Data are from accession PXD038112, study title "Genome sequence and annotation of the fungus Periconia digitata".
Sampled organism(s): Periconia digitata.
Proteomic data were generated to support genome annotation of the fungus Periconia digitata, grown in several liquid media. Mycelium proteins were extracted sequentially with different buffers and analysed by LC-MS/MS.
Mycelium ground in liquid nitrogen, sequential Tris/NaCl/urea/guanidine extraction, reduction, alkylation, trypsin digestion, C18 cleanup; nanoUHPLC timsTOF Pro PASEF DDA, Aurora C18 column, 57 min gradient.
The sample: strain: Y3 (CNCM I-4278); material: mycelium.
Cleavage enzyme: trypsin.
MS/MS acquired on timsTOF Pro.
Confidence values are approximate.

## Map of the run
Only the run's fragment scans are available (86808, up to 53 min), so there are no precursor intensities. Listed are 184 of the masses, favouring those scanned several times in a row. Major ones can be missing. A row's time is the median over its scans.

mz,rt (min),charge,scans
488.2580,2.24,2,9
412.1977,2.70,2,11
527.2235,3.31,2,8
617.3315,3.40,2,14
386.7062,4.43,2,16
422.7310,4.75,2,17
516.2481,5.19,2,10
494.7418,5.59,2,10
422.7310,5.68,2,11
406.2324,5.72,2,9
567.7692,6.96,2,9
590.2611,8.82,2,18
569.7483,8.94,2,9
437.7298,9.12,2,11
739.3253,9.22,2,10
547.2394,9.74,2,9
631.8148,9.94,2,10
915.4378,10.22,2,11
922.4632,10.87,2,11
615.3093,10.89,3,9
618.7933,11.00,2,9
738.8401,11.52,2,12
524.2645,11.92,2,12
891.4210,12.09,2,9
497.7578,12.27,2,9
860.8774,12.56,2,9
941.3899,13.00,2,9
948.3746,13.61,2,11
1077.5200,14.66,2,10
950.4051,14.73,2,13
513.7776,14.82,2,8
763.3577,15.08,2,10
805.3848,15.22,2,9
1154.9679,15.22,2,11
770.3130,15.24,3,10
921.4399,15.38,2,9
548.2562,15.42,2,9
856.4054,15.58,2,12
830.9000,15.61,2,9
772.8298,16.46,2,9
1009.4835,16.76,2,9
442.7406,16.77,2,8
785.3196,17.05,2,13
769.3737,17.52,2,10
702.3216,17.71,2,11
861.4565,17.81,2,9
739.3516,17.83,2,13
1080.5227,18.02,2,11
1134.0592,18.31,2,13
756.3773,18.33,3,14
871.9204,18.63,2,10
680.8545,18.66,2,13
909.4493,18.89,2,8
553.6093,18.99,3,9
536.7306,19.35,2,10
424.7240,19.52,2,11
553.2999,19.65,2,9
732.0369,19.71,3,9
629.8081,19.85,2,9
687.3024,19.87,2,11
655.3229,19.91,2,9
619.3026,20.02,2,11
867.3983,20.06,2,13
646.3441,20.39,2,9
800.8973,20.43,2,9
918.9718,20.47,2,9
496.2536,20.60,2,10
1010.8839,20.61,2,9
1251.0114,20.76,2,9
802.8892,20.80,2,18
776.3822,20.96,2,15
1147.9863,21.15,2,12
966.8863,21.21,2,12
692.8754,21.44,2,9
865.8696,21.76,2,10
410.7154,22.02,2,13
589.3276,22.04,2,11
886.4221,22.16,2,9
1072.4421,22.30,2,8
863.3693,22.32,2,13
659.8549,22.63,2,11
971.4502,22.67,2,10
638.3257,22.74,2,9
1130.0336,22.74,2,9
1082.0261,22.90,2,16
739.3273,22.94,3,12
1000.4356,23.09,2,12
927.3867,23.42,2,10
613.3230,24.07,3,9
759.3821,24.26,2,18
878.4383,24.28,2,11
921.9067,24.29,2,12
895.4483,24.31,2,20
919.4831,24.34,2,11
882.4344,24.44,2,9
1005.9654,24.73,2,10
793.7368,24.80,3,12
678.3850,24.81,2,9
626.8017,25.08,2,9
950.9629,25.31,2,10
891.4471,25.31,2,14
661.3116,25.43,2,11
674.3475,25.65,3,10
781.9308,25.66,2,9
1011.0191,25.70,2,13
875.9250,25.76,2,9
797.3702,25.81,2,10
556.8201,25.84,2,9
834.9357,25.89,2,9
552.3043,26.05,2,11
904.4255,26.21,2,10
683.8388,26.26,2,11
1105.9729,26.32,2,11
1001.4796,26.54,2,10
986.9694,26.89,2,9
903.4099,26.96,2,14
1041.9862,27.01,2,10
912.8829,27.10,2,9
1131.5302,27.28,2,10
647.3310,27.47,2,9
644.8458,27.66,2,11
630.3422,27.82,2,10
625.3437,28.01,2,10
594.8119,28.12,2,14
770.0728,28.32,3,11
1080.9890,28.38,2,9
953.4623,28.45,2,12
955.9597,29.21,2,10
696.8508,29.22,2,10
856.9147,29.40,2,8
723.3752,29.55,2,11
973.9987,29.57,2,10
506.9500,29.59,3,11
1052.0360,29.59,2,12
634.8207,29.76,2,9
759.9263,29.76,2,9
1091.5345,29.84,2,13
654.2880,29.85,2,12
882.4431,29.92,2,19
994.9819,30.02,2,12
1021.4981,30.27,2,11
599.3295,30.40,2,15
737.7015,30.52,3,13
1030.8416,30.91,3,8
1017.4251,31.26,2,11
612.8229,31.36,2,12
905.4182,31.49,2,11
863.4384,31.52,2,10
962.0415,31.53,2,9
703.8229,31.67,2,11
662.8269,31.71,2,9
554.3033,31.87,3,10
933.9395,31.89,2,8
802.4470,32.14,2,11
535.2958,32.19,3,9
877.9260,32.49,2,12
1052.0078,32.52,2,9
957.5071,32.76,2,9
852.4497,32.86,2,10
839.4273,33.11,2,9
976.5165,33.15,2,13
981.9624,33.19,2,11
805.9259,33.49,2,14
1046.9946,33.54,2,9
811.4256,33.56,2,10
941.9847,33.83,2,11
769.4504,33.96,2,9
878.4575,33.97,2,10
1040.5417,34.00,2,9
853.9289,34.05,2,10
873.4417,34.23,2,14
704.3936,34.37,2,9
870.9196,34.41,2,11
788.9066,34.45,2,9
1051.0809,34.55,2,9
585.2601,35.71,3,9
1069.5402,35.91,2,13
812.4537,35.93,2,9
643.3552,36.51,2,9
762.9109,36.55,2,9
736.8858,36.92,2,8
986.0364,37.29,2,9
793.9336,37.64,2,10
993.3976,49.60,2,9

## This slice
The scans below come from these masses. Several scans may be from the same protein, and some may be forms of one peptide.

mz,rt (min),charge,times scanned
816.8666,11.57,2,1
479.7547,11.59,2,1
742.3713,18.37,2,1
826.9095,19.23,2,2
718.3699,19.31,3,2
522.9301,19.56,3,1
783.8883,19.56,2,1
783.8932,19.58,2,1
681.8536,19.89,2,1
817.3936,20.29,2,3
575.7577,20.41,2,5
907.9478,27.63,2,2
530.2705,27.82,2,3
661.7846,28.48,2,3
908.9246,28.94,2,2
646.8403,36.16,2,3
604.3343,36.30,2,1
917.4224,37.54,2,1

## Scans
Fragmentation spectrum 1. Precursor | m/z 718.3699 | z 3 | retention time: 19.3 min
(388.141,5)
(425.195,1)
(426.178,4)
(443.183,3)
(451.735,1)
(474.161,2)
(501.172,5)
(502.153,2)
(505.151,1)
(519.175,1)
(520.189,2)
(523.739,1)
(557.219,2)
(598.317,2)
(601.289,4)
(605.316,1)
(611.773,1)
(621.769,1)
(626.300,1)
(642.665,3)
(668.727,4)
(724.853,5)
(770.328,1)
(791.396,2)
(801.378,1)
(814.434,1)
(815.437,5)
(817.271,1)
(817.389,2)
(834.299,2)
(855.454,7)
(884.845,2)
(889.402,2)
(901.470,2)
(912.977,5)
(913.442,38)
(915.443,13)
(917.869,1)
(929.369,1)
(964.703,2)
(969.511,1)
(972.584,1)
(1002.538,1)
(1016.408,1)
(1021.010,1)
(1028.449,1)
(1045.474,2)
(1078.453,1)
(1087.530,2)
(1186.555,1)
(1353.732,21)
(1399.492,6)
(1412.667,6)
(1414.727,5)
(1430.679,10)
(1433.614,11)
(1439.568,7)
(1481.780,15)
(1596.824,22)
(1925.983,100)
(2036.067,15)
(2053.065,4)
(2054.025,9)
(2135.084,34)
Ranking:
1. VQTDLDQPASASARPEGVIAK (prob. 0.70)
Interpreted peaks:
- 1925.983: y19
- 1596.824: y16
- 1353.732: y14
- 1481.780: y15
- 2036.067: y20-18
- 2054.025: y20
- 855.454: y17^2+
- 912.977: y18^2+
- 642.665: y19^3+

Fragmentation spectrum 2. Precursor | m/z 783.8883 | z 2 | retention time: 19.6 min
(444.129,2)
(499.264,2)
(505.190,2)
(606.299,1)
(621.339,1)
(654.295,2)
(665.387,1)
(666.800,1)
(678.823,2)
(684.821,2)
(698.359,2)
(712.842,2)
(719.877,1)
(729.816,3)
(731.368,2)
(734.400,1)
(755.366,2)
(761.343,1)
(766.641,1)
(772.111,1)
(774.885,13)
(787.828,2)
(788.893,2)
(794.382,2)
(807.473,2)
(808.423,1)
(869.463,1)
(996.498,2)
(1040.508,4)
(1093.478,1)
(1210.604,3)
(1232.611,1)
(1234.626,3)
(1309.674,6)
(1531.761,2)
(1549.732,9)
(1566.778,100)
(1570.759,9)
Ranking:
1. EQVGLGDIHTVNER (prob. 0.90)
Interpreted peaks:
- 1566.778: p
- 774.885: p-18^2+
- 1309.674: y12
- 1040.508: y9
- 1210.604: y11
- 755.366: y6
- 499.264: y4-18

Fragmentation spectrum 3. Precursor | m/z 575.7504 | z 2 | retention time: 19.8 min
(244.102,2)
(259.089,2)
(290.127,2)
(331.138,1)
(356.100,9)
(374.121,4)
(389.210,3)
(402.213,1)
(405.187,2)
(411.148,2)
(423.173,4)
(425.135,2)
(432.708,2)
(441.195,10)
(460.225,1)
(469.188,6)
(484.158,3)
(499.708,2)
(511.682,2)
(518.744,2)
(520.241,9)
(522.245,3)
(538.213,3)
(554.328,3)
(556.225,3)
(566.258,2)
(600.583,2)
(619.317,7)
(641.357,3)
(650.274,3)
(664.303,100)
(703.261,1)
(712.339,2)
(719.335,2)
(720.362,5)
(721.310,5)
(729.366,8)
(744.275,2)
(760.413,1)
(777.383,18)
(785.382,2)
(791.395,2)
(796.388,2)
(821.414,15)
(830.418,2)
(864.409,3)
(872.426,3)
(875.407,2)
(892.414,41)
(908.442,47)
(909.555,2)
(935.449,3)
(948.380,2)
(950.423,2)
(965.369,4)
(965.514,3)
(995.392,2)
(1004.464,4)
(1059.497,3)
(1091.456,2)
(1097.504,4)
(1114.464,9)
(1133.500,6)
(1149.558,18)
Ranking:
1. EEDISGMVDR (prob. 0.90)
Interpreted peaks:
- 664.303: y6
- 892.414: y8
- 777.383: y7
- 356.100: b3-18
- 520.241: y4
- 469.188: b4-18
- 374.121: b3
- 389.210: y3
- 556.225: b5-18
- 744.275: b7-18
- 259.089: b2

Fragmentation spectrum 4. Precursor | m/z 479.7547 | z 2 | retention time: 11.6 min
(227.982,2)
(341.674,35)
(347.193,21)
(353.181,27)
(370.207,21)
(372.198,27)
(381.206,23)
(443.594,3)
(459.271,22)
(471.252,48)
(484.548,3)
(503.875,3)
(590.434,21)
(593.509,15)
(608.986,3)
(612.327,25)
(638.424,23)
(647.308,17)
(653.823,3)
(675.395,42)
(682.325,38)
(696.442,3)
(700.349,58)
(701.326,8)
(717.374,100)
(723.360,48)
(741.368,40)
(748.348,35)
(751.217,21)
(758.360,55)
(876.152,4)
Ranking:
1. QIQELEAK (prob. 0.90)
Interpreted peaks:
- 717.374: y6
- 700.349: y6-17
- 471.252: p-17^2+
- 723.360: b6-18
- 741.368: b6
- 353.181: b3-17
- 612.327: b5
- 370.207: b3
- 347.193: y3

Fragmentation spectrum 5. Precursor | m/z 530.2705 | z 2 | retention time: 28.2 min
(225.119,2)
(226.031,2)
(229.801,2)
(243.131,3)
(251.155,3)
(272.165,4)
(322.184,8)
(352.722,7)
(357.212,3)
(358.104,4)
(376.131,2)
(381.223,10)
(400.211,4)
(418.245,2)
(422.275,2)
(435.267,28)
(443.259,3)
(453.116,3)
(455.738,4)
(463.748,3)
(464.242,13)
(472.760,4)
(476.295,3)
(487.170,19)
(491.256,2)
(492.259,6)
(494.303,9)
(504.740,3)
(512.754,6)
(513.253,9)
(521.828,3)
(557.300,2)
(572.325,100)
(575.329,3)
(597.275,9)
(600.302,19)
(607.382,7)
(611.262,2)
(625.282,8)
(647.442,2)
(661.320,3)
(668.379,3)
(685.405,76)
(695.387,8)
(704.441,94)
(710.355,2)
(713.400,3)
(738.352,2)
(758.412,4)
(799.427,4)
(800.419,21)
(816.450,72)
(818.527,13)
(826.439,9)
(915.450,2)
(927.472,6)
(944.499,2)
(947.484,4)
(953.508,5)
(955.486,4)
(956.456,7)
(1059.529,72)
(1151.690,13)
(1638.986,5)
Ranking:
1. DQMLHLFR (prob. 0.99)
Interpreted peaks:
- 572.325: y4
- 685.405: y5
- 816.450: y6
- 1059.529: p
- 435.267: y3
- 464.242: y7-17^2+
- 597.275: a5
- 322.184: y2
- 625.282: b5
- 927.472: y7-17
- 358.104: b3-17
- 400.211: y6-17^2+
- 799.427: y6-17
- 472.760: y7^2+
- 668.379: y5-17
- 944.499: y7
- 710.355: a6
- 738.352: b6
- 418.245: y3-17

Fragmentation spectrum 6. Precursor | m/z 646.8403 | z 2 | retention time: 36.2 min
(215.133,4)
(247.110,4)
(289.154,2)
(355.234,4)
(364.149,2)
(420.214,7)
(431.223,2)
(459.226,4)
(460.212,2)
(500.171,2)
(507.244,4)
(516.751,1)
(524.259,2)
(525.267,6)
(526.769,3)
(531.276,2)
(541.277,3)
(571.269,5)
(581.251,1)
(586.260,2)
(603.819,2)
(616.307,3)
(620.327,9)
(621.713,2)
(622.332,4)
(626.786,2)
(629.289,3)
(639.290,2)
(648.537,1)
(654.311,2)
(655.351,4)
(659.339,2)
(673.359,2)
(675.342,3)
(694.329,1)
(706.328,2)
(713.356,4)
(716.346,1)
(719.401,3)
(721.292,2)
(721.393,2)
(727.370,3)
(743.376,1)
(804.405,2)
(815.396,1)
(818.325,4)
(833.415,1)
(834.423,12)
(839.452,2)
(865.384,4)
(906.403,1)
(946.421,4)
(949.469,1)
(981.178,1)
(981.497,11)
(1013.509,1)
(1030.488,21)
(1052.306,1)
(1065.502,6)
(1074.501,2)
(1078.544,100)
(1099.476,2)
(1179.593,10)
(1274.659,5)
Ranking:
1. LTPFDVLSGTSR (prob. 0.99)
Interpreted peaks:
- 1078.544: y10
- 834.423: y8
- 981.497: y9
- 1179.593: y11
- 620.327: y6
- 420.214: y4
- 655.351: b6-18
- 507.244: y5
- 215.133: b2
- 719.401: y7
- 673.359: b6
- 531.276: y10-17^2+
- 659.339: internal PFDVLS
- 1013.509: b10-18

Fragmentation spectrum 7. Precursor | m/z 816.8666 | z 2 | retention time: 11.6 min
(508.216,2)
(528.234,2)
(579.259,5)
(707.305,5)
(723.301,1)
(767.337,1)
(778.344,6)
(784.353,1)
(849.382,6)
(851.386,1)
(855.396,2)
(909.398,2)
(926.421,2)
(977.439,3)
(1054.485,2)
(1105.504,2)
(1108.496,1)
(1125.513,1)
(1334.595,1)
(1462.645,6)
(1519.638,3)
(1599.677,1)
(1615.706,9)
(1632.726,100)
Ranking:
1. LGQNDQQAAQASMDR (prob. 0.99)
Interpreted peaks:
- 1632.726: p
- 778.344: y7
- 849.382: y8
- 1462.645: y13
- 579.259: y5
- 707.305: y6
- 1519.638: y14
- 977.439: y9
- 926.421: b9
- 1105.504: y10
- 1054.485: b10
- 909.398: b9-17
- 508.216: y4
- 528.234: b5
- 855.396: b8
- 784.353: b7
- 1334.595: y12
- 1125.513: b11
- 767.337: b7-17
- 723.301: y13-17^2+
- 1108.496: b11-17

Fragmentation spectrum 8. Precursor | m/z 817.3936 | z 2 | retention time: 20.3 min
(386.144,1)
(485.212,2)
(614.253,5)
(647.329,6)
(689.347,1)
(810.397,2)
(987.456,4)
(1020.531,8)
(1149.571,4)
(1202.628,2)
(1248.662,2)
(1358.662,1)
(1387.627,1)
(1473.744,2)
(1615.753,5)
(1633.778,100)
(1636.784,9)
Ranking:
1. C[Carbamidomethyl]PQVEPLYPSQSTK (prob. 0.90)
Interpreted peaks:
- 1633.778: p
- 1020.531: y9
- 647.329: y6
- 614.253: b5
- 1149.571: y10
- 987.456: b8
- 810.397: y7
- 1473.744: y13
- 485.212: b4
- 1248.662: y11
- 386.144: b3
- 1358.662: y12-18

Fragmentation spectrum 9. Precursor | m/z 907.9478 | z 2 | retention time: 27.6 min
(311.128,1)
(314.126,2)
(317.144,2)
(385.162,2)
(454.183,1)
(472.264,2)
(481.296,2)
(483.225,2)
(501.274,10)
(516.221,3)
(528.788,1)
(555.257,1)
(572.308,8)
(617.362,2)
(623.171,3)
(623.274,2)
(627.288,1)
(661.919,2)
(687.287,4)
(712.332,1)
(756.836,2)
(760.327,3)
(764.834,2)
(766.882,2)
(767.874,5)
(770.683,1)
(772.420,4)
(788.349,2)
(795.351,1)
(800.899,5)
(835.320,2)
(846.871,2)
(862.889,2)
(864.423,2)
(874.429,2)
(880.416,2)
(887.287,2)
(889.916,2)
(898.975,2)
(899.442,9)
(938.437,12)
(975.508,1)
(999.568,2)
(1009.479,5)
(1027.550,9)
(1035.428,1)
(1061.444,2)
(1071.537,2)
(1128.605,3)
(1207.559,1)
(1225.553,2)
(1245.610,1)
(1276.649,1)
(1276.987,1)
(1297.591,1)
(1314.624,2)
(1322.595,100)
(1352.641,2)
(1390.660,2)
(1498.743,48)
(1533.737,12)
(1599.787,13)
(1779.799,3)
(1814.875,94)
Ranking:
1. SQTPSADTPSASIAPWAK (prob. 0.90)
Interpreted peaks:
- 1814.875: p
- 1498.743: y15
- 1599.787: y16
- 501.274: y4
- 1027.550: y10
- 899.442: p-17^2+
- 572.308: y5
- 687.287: b7
- 772.420: y7
- 1128.605: y11
- 788.349: b8
- 864.423: y17^2+
- 483.225: b5-18
- 317.144: b3
- 1314.624: b14
- 1225.553: b13-18
- 1297.591: b14-17

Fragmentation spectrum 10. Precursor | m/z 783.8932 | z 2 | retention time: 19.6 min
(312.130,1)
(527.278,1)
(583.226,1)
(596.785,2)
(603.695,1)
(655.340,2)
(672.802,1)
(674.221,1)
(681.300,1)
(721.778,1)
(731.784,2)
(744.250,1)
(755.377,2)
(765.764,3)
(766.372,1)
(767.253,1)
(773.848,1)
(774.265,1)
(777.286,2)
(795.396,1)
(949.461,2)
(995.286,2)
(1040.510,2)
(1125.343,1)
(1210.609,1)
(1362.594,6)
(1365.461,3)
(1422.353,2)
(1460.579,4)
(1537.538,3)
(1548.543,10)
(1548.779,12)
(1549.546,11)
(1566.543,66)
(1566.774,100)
Same precursor as scan 2 and at about the same time. The peaks in common include that scan's y6, y9 and y11.
Ranking:
1. EQVGLGDIHTVNER (prob. 0.90)
Interpreted peaks:
- 1566.774: p
- 755.377: y6
- 949.461: b9
- 655.340: y12^2+
- 1040.510: y9
- 1210.609: y11
- 527.278: b5
- 795.396: b8-17

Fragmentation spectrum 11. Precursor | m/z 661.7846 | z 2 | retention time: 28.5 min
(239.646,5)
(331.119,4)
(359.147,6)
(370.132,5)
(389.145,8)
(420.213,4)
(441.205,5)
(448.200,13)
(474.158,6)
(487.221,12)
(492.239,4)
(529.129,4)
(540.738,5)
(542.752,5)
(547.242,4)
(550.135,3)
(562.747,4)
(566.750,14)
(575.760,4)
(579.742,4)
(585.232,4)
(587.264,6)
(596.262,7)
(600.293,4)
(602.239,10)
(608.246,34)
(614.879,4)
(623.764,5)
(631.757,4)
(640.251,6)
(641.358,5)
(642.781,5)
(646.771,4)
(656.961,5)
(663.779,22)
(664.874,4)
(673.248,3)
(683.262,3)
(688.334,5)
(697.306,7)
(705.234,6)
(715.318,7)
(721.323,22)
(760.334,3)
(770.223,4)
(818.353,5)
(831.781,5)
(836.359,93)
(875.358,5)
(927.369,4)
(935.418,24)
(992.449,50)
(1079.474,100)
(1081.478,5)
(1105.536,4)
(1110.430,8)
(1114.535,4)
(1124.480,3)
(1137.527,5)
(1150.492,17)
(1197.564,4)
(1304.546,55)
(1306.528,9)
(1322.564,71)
Ranking:
1. DGASGVDLC[Carbamidomethyl]WDK (prob. 0.99)
Interpreted peaks:
- 1079.474: y9
- 836.359: y6
- 1322.564: p
- 992.449: y8
- 608.246: y4
- 935.418: y7
- 721.323: y5
- 1150.492: y10
- 566.750: y10-18^2+
- 487.221: b6
- 602.239: b7
- 389.145: internal DLC[Carbamidomethyl]
- 697.306: b8-18
- 715.318: b8
- 875.358: b9
- 818.353: y6-18
- 370.132: b5-18
- 575.760: y10^2+
- 331.119: b4

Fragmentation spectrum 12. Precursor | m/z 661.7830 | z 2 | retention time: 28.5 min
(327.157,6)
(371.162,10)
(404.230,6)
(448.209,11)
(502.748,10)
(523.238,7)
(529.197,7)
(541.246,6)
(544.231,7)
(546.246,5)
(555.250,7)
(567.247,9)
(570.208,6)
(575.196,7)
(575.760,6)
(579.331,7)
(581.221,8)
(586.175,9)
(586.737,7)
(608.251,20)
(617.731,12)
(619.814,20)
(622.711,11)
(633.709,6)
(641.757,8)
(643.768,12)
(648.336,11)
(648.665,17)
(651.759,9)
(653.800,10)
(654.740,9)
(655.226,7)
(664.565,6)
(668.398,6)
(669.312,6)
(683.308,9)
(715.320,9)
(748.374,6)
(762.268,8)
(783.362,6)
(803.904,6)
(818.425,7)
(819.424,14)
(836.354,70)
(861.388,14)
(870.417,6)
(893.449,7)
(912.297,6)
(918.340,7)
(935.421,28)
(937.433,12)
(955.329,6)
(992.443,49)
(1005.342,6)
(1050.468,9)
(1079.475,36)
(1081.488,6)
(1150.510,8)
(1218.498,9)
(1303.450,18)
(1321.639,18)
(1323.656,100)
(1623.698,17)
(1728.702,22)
The same precursor as scan 11 and at about the same time. Recurring here: that scan's b8, y4, y6, y7, y8, y9, y10 and y10^2+.
Ranking:
1. DGASGVDLC[Carbamidomethyl]WDK (prob. 0.99)
Interpreted peaks:
- 836.354: y6
- 992.443: y8
- 1079.475: y9
- 935.421: y7
- 608.251: y4
- 715.320: b8
- 567.247: y10-17^2+
- 1150.510: y10
- 575.760: y10^2+

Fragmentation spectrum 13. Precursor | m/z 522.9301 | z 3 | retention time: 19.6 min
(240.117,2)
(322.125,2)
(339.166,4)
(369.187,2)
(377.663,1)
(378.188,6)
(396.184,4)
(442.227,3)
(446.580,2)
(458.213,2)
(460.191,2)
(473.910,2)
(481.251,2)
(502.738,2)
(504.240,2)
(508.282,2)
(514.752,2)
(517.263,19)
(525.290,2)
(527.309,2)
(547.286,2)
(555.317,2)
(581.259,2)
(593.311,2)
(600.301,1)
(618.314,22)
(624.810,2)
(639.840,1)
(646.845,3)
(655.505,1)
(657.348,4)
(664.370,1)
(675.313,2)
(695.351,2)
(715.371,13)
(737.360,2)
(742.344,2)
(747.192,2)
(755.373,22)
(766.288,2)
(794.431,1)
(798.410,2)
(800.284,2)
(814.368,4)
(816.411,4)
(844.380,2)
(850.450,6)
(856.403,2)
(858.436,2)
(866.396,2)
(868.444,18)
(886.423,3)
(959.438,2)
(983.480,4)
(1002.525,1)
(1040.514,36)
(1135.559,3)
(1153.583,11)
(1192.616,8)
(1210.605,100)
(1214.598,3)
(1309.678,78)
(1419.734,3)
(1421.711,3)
Same neutral mass as scan 10, at another charge and at about the same time. Recurring here: that scan's y6, y9 and y11.
Ranking:
1. EQVGLGDIHTVNER (prob. 0.99)
Interpreted peaks:
- 1210.605: y11
- 1309.678: y12
- 1040.514: y9
- 618.314: y5
- 755.373: y6
- 517.263: y4
- 868.444: y7
- 1153.583: y10
- 378.188: y6^2+
- 850.450: y7-18
- 983.480: y8
- 396.184: b4-18
- 339.166: b3-18
- 1135.559: y10-18
- 1419.734: y13-18
- 737.360: y6-18
- 369.187: y6-18^2+
- 600.301: y5-18

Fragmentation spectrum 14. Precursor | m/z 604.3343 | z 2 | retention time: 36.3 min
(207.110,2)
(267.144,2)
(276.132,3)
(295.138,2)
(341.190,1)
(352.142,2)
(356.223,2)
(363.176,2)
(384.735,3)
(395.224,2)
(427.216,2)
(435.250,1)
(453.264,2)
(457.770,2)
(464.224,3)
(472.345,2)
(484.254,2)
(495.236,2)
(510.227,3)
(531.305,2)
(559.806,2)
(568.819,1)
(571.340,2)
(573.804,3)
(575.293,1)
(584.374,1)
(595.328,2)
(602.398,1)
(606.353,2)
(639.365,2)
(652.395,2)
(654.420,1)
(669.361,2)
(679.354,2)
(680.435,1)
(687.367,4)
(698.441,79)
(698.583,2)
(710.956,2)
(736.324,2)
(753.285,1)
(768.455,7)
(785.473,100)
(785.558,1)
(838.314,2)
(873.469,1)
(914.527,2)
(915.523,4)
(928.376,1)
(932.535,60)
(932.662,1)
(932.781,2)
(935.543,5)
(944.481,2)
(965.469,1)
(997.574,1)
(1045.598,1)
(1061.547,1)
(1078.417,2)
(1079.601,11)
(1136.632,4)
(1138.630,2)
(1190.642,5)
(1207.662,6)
Ranking:
1. AGFFSPELLVK (prob. 0.99)
Interpreted peaks:
- 785.473: y7
- 698.441: y6
- 932.535: y8
- 1079.601: y9
- 768.455: y7-17
- 1207.662: p
- 1136.632: y10
- 915.523: y8-17
- 510.227: b5
- 276.132: b3
- 457.770: y8-18^2+
- 453.264: internal PELL
- 531.305: y9-18^2+
- 736.324: b7
- 427.216: internal SPEL
- 472.345: y4
- 595.328: p-18^2+
- 559.806: y10-18^2+
- 914.527: y8-18
- 944.481: b9-18
- 1061.547: b10
- 568.819: y10^2+
- 680.435: y6-18

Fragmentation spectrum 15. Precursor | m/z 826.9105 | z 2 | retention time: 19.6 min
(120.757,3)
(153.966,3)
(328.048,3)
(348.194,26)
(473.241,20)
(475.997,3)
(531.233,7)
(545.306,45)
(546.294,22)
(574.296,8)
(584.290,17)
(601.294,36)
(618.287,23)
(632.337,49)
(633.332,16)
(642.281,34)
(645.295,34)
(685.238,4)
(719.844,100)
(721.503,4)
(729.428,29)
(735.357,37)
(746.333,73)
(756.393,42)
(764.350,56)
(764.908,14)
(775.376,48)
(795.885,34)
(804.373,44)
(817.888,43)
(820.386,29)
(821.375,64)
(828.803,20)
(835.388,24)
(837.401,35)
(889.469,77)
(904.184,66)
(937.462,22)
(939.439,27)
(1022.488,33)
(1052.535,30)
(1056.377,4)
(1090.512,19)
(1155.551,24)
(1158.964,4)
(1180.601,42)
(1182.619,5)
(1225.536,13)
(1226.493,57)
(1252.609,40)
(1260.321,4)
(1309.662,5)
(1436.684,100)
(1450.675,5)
Ranking:
1. ASVSGAGAYGLSSPTTAR (prob. 0.75)
Interpreted peaks:
- 889.469: y9
- 746.333: b9-18
- 821.375: b10
- 764.350: b9
- 632.337: y6
- 545.306: y5
- 1180.601: y12
- 601.294: b8
- 1052.535: y10
- 473.241: b6
- 1090.512: b13-18

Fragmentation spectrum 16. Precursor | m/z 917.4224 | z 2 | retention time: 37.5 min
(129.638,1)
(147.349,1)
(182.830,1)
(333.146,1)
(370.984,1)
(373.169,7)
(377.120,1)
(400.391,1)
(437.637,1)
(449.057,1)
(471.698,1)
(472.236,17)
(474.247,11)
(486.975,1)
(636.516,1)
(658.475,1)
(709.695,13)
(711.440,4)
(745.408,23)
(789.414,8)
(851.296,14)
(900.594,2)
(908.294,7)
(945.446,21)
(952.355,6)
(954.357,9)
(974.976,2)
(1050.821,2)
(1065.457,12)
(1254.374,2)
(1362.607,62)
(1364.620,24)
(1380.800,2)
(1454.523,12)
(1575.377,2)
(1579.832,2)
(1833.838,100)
Ranking:
1. DGSIVPLSLTDMGDEER (prob. 0.90)
Interpreted peaks:
- 1833.838: p
- 1362.607: y12
- 472.236: b5
- 373.169: b4
- 952.355: y8

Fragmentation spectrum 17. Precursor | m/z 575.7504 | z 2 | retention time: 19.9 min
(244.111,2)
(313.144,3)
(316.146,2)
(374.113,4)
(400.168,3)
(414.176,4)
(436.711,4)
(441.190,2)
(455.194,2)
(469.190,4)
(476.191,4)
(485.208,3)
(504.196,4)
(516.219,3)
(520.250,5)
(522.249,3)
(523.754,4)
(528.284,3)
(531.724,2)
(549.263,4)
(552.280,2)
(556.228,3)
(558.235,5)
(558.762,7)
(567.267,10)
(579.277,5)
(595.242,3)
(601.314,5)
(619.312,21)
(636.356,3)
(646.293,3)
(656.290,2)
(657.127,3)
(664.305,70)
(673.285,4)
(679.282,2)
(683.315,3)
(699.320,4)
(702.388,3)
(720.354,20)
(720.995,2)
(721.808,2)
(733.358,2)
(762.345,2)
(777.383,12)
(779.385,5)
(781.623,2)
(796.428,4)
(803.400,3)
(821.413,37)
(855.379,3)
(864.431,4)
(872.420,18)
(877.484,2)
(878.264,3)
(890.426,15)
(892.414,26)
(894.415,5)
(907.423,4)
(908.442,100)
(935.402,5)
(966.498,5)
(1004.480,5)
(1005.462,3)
Same precursor as scan 3 and at about the same time. Shared peaks include that scan's b3, y4, y6, y7 and y8.
Ranking:
1. EEDISGMVDR (prob. 0.90)
Interpreted peaks:
- 664.305: y6
- 892.414: y8
- 777.383: y7
- 520.250: y4
- 374.113: b3
- 469.190: b4-18
- 646.293: y6-18
- 556.228: b5-18
- 316.146: internal DIS

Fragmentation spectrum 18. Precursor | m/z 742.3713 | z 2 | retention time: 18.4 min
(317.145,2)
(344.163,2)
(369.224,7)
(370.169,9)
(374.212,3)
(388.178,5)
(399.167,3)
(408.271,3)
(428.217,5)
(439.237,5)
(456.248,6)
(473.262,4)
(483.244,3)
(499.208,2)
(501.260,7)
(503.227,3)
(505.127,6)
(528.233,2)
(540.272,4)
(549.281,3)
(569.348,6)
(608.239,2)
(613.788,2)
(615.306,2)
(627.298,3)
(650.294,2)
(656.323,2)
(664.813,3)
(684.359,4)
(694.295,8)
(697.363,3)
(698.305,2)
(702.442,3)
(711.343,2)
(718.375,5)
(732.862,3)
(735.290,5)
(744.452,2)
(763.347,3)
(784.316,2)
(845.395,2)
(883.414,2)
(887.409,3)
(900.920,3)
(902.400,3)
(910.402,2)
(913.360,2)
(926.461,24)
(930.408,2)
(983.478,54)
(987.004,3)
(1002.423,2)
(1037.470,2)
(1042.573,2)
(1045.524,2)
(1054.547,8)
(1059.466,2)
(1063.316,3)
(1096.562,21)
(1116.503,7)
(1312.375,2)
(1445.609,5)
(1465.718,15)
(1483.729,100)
Ranking:
1. TGSAALGGGQDLSPPR (prob. 0.99)
Interpreted peaks:
- 1483.729: p
- 983.478: y10
- 926.461: y9
- 1096.562: y11
- 370.169: b5-18
- 501.260: b6
- 369.224: y3
- 456.248: y4
- 388.178: b5
- 684.359: y6
- 540.272: b7-18
- 483.244: y10-18^2+
- 317.145: b4
- 615.306: b8

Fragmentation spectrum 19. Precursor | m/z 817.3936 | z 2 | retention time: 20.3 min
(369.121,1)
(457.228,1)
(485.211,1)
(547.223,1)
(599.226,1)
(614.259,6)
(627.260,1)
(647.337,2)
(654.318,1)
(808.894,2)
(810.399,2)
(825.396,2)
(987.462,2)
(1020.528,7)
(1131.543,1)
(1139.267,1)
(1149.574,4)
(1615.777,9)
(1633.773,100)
Same precursor as scan 8 and at about the same time. Shared peaks include scan 8's b4, b5, b8, y6, y7, y9 and y10.
Ranking:
1. C[Carbamidomethyl]PQVEPLYPSQSTK (prob. 0.90)
Interpreted peaks:
- 1020.528: y9
- 614.259: b5
- 1149.574: y10
- 810.399: y7
- 647.337: y6
- 987.462: b8
- 808.894: p-17^2+
- 485.211: b4
- 369.121: b3-17

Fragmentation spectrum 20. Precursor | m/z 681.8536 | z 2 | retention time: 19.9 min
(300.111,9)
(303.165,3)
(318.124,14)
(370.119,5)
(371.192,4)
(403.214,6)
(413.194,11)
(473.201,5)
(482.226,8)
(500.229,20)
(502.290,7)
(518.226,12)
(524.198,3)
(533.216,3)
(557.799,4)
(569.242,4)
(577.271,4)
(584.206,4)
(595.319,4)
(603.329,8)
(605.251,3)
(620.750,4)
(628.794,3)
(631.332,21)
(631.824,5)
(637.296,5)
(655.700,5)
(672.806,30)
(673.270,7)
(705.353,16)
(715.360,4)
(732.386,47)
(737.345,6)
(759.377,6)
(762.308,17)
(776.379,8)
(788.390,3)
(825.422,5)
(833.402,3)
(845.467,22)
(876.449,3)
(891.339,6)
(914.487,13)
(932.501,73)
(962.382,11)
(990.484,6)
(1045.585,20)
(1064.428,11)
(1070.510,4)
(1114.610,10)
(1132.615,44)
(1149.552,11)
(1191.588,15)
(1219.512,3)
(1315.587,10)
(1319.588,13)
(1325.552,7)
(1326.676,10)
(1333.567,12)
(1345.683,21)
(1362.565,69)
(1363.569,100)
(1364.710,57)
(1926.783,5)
Ranking:
1. TESLSLTEQVQK (prob. 0.99)
Interpreted peaks:
- 932.501: y8
- 732.386: b7
- 1132.615: y10
- 845.467: y7
- 631.332: b6
- 500.229: b5-18
- 1045.585: y9
- 318.124: b3
- 914.487: y8-18
- 1114.610: y10-18
- 603.329: a6
- 502.290: y4
- 715.360: y6-17
- 557.799: y10-18^2+

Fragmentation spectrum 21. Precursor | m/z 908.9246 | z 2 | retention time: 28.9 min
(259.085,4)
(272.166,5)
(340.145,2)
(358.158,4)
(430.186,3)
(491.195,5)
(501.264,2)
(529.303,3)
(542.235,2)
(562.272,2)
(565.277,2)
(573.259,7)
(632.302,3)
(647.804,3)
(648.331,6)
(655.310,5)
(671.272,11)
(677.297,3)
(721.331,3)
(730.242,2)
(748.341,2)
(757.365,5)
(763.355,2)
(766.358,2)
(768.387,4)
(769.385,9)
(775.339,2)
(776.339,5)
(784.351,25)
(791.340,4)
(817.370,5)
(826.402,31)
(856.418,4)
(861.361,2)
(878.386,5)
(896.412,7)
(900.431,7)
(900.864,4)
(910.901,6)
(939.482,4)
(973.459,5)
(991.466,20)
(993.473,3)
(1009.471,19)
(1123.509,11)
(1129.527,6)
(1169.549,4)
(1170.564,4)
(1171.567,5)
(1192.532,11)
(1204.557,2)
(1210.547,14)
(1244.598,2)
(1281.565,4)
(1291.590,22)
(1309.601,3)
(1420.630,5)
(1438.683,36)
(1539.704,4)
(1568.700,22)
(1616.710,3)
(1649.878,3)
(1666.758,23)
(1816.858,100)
Ranking:
1. IATQSFDDIGPVGEDPR (prob. 0.99)
Interpreted peaks:
- 1816.858: p
- 826.402: y8
- 991.466: b9
- 769.385: y7
- 573.259: y5
- 900.431: p-17^2+
- 648.331: b6
- 655.310: y6-17
- 272.166: y2
- 973.459: b9-18
- 878.386: b8
- 1169.549: y11
- 939.482: y9
- 763.355: b7
- 861.361: b8-17
- 1244.598: b12
- 501.264: b5
- 766.358: y14^2+

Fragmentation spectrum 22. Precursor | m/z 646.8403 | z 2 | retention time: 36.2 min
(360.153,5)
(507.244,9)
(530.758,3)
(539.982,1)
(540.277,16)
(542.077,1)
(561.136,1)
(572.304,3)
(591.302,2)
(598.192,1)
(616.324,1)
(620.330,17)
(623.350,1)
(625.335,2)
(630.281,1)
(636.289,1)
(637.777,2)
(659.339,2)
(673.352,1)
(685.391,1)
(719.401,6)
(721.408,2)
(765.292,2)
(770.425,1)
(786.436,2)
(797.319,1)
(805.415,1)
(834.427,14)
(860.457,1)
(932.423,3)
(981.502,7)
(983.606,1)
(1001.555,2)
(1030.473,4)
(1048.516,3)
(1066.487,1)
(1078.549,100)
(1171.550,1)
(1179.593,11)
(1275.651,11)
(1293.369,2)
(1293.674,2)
The same precursor as scan 6 and at about the same time. Recurring here: that scan's b6, y5, y6, y7, y8, y9, y10 and y11.
Ranking:
1. LTPFDVLSGTSR (prob. 0.99)
Interpreted peaks:
- 1078.549: y10
- 620.330: y6
- 834.427: y8
- 1179.593: y11
- 507.244: y5
- 981.502: y9
- 719.401: y7
- 360.153: internal PFD
- 572.304: internal PFDVL
- 786.436: b7
- 659.339: internal PFDVLS
- 673.352: b6

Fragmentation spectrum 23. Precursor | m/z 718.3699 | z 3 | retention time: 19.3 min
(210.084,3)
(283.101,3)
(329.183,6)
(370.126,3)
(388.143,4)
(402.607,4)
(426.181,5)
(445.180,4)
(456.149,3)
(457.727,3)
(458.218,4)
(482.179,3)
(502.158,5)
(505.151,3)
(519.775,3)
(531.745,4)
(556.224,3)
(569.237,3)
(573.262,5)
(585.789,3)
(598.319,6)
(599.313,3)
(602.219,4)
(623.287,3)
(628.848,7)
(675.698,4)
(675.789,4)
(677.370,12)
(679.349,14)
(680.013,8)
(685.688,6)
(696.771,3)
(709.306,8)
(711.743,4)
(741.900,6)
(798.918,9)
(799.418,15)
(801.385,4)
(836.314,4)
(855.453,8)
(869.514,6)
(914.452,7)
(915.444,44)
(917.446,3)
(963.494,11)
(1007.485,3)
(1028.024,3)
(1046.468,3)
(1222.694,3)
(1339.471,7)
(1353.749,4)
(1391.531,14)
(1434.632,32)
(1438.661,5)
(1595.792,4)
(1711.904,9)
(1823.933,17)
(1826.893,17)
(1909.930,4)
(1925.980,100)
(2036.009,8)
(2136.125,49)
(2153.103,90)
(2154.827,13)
Ranking:
1. VQTDLDQPASASARPEGVIAK (prob. 0.90)
Interpreted peaks:
- 1925.980: y19
- 2153.103: p
- 799.418: y16^2+ isotope
- 677.370: y14^2+
- 963.494: y19^2+
- 798.918: y16^2+
- 855.453: y17^2+
- 2036.009: y20-18
- 628.848: y13^2+
- 329.183: b3
- 869.514: y8
- 1353.749: y14
- 458.218: internal QTDL

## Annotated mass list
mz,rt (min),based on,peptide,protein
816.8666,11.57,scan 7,LGQNDQQAAQASMDR,GYF domain-containing protein (A0A9W4XV68)
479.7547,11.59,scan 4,QIQELEAK,GYF domain-containing protein (A0A9W4XV68)
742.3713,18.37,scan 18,TGSAALGGGQDLSPPR,GYF domain-containing protein (A0A9W4XV68)
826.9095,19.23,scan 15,ASVSGAGAYGLSSPTTAR (uncertain),"GYF domain-containing protein (A0A9W4XV68), if the peptide is right"
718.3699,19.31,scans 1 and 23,VQTDLDQPASASARPEGVIAK,GYF domain-containing protein (A0A9W4XV68)
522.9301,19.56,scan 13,EQVGLGDIHTVNER,Peptidase M20 dimerisation domain-containing protein (A0A9W4U9T8)
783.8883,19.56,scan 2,EQVGLGDIHTVNER,Peptidase M20 dimerisation domain-containing protein (A0A9W4U9T8)
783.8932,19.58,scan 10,EQVGLGDIHTVNER,Peptidase M20 dimerisation domain-containing protein (A0A9W4U9T8)
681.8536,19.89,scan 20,TESLSLTEQVQK,GYF domain-containing protein (A0A9W4XV68)
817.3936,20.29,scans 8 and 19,C[Carbamidomethyl]PQVEPLYPSQSTK,Peptidase M20 dimerisation domain-containing protein (A0A9W4U9T8)
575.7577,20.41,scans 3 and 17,EEDISGMVDR,GYF domain-containing protein (A0A9W4XV68)
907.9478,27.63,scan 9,SQTPSADTPSASIAPWAK,GYF domain-containing protein (A0A9W4XV68)
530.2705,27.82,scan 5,DQMLHLFR,GYF domain-containing protein (A0A9W4XV68)
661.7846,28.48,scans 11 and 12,DGASGVDLC[Carbamidomethyl]WDK,GYF domain-containing protein (A0A9W4XV68)
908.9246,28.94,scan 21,IATQSFDDIGPVGEDPR,Peptidase M20 dimerisation domain-containing protein (A0A9W4U9T8)
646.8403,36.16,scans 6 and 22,LTPFDVLSGTSR,Peptidase M20 dimerisation domain-containing protein (A0A9W4U9T8)
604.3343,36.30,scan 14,AGFFSPELLVK,GYF domain-containing protein (A0A9W4XV68)
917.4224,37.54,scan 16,DGSIVPLSLTDMGDEER,GYF domain-containing protein (A0A9W4XV68)

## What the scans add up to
- Scans 2, 6, 8, 10, 13, 19, 21 and 22: 4 peptides of Peptidase M20 dimerisation domain-containing protein (PDIGIT_LOCUS3842, A0A9W4U9T8). These scans cover residues 59-72, 100-116, 482-493 and 533-546 of its 571 residues.
- Scans 3, 4, 5, 7, 9, 11, 12, 14, 16, 17, 18, 20 and 23: 11 peptides of GYF domain-containing protein (PDIGIT_LOCUS7171, A0A9W4XV68). These scans cover residues 89-96, 138-166, 407-422, 794-804, 996-1005, 1060-1074, 1083-1103, 1135-1146, 1200-1217 and 1230-1237 of its 1553 residues. Scans 1 and 15 may belong here too.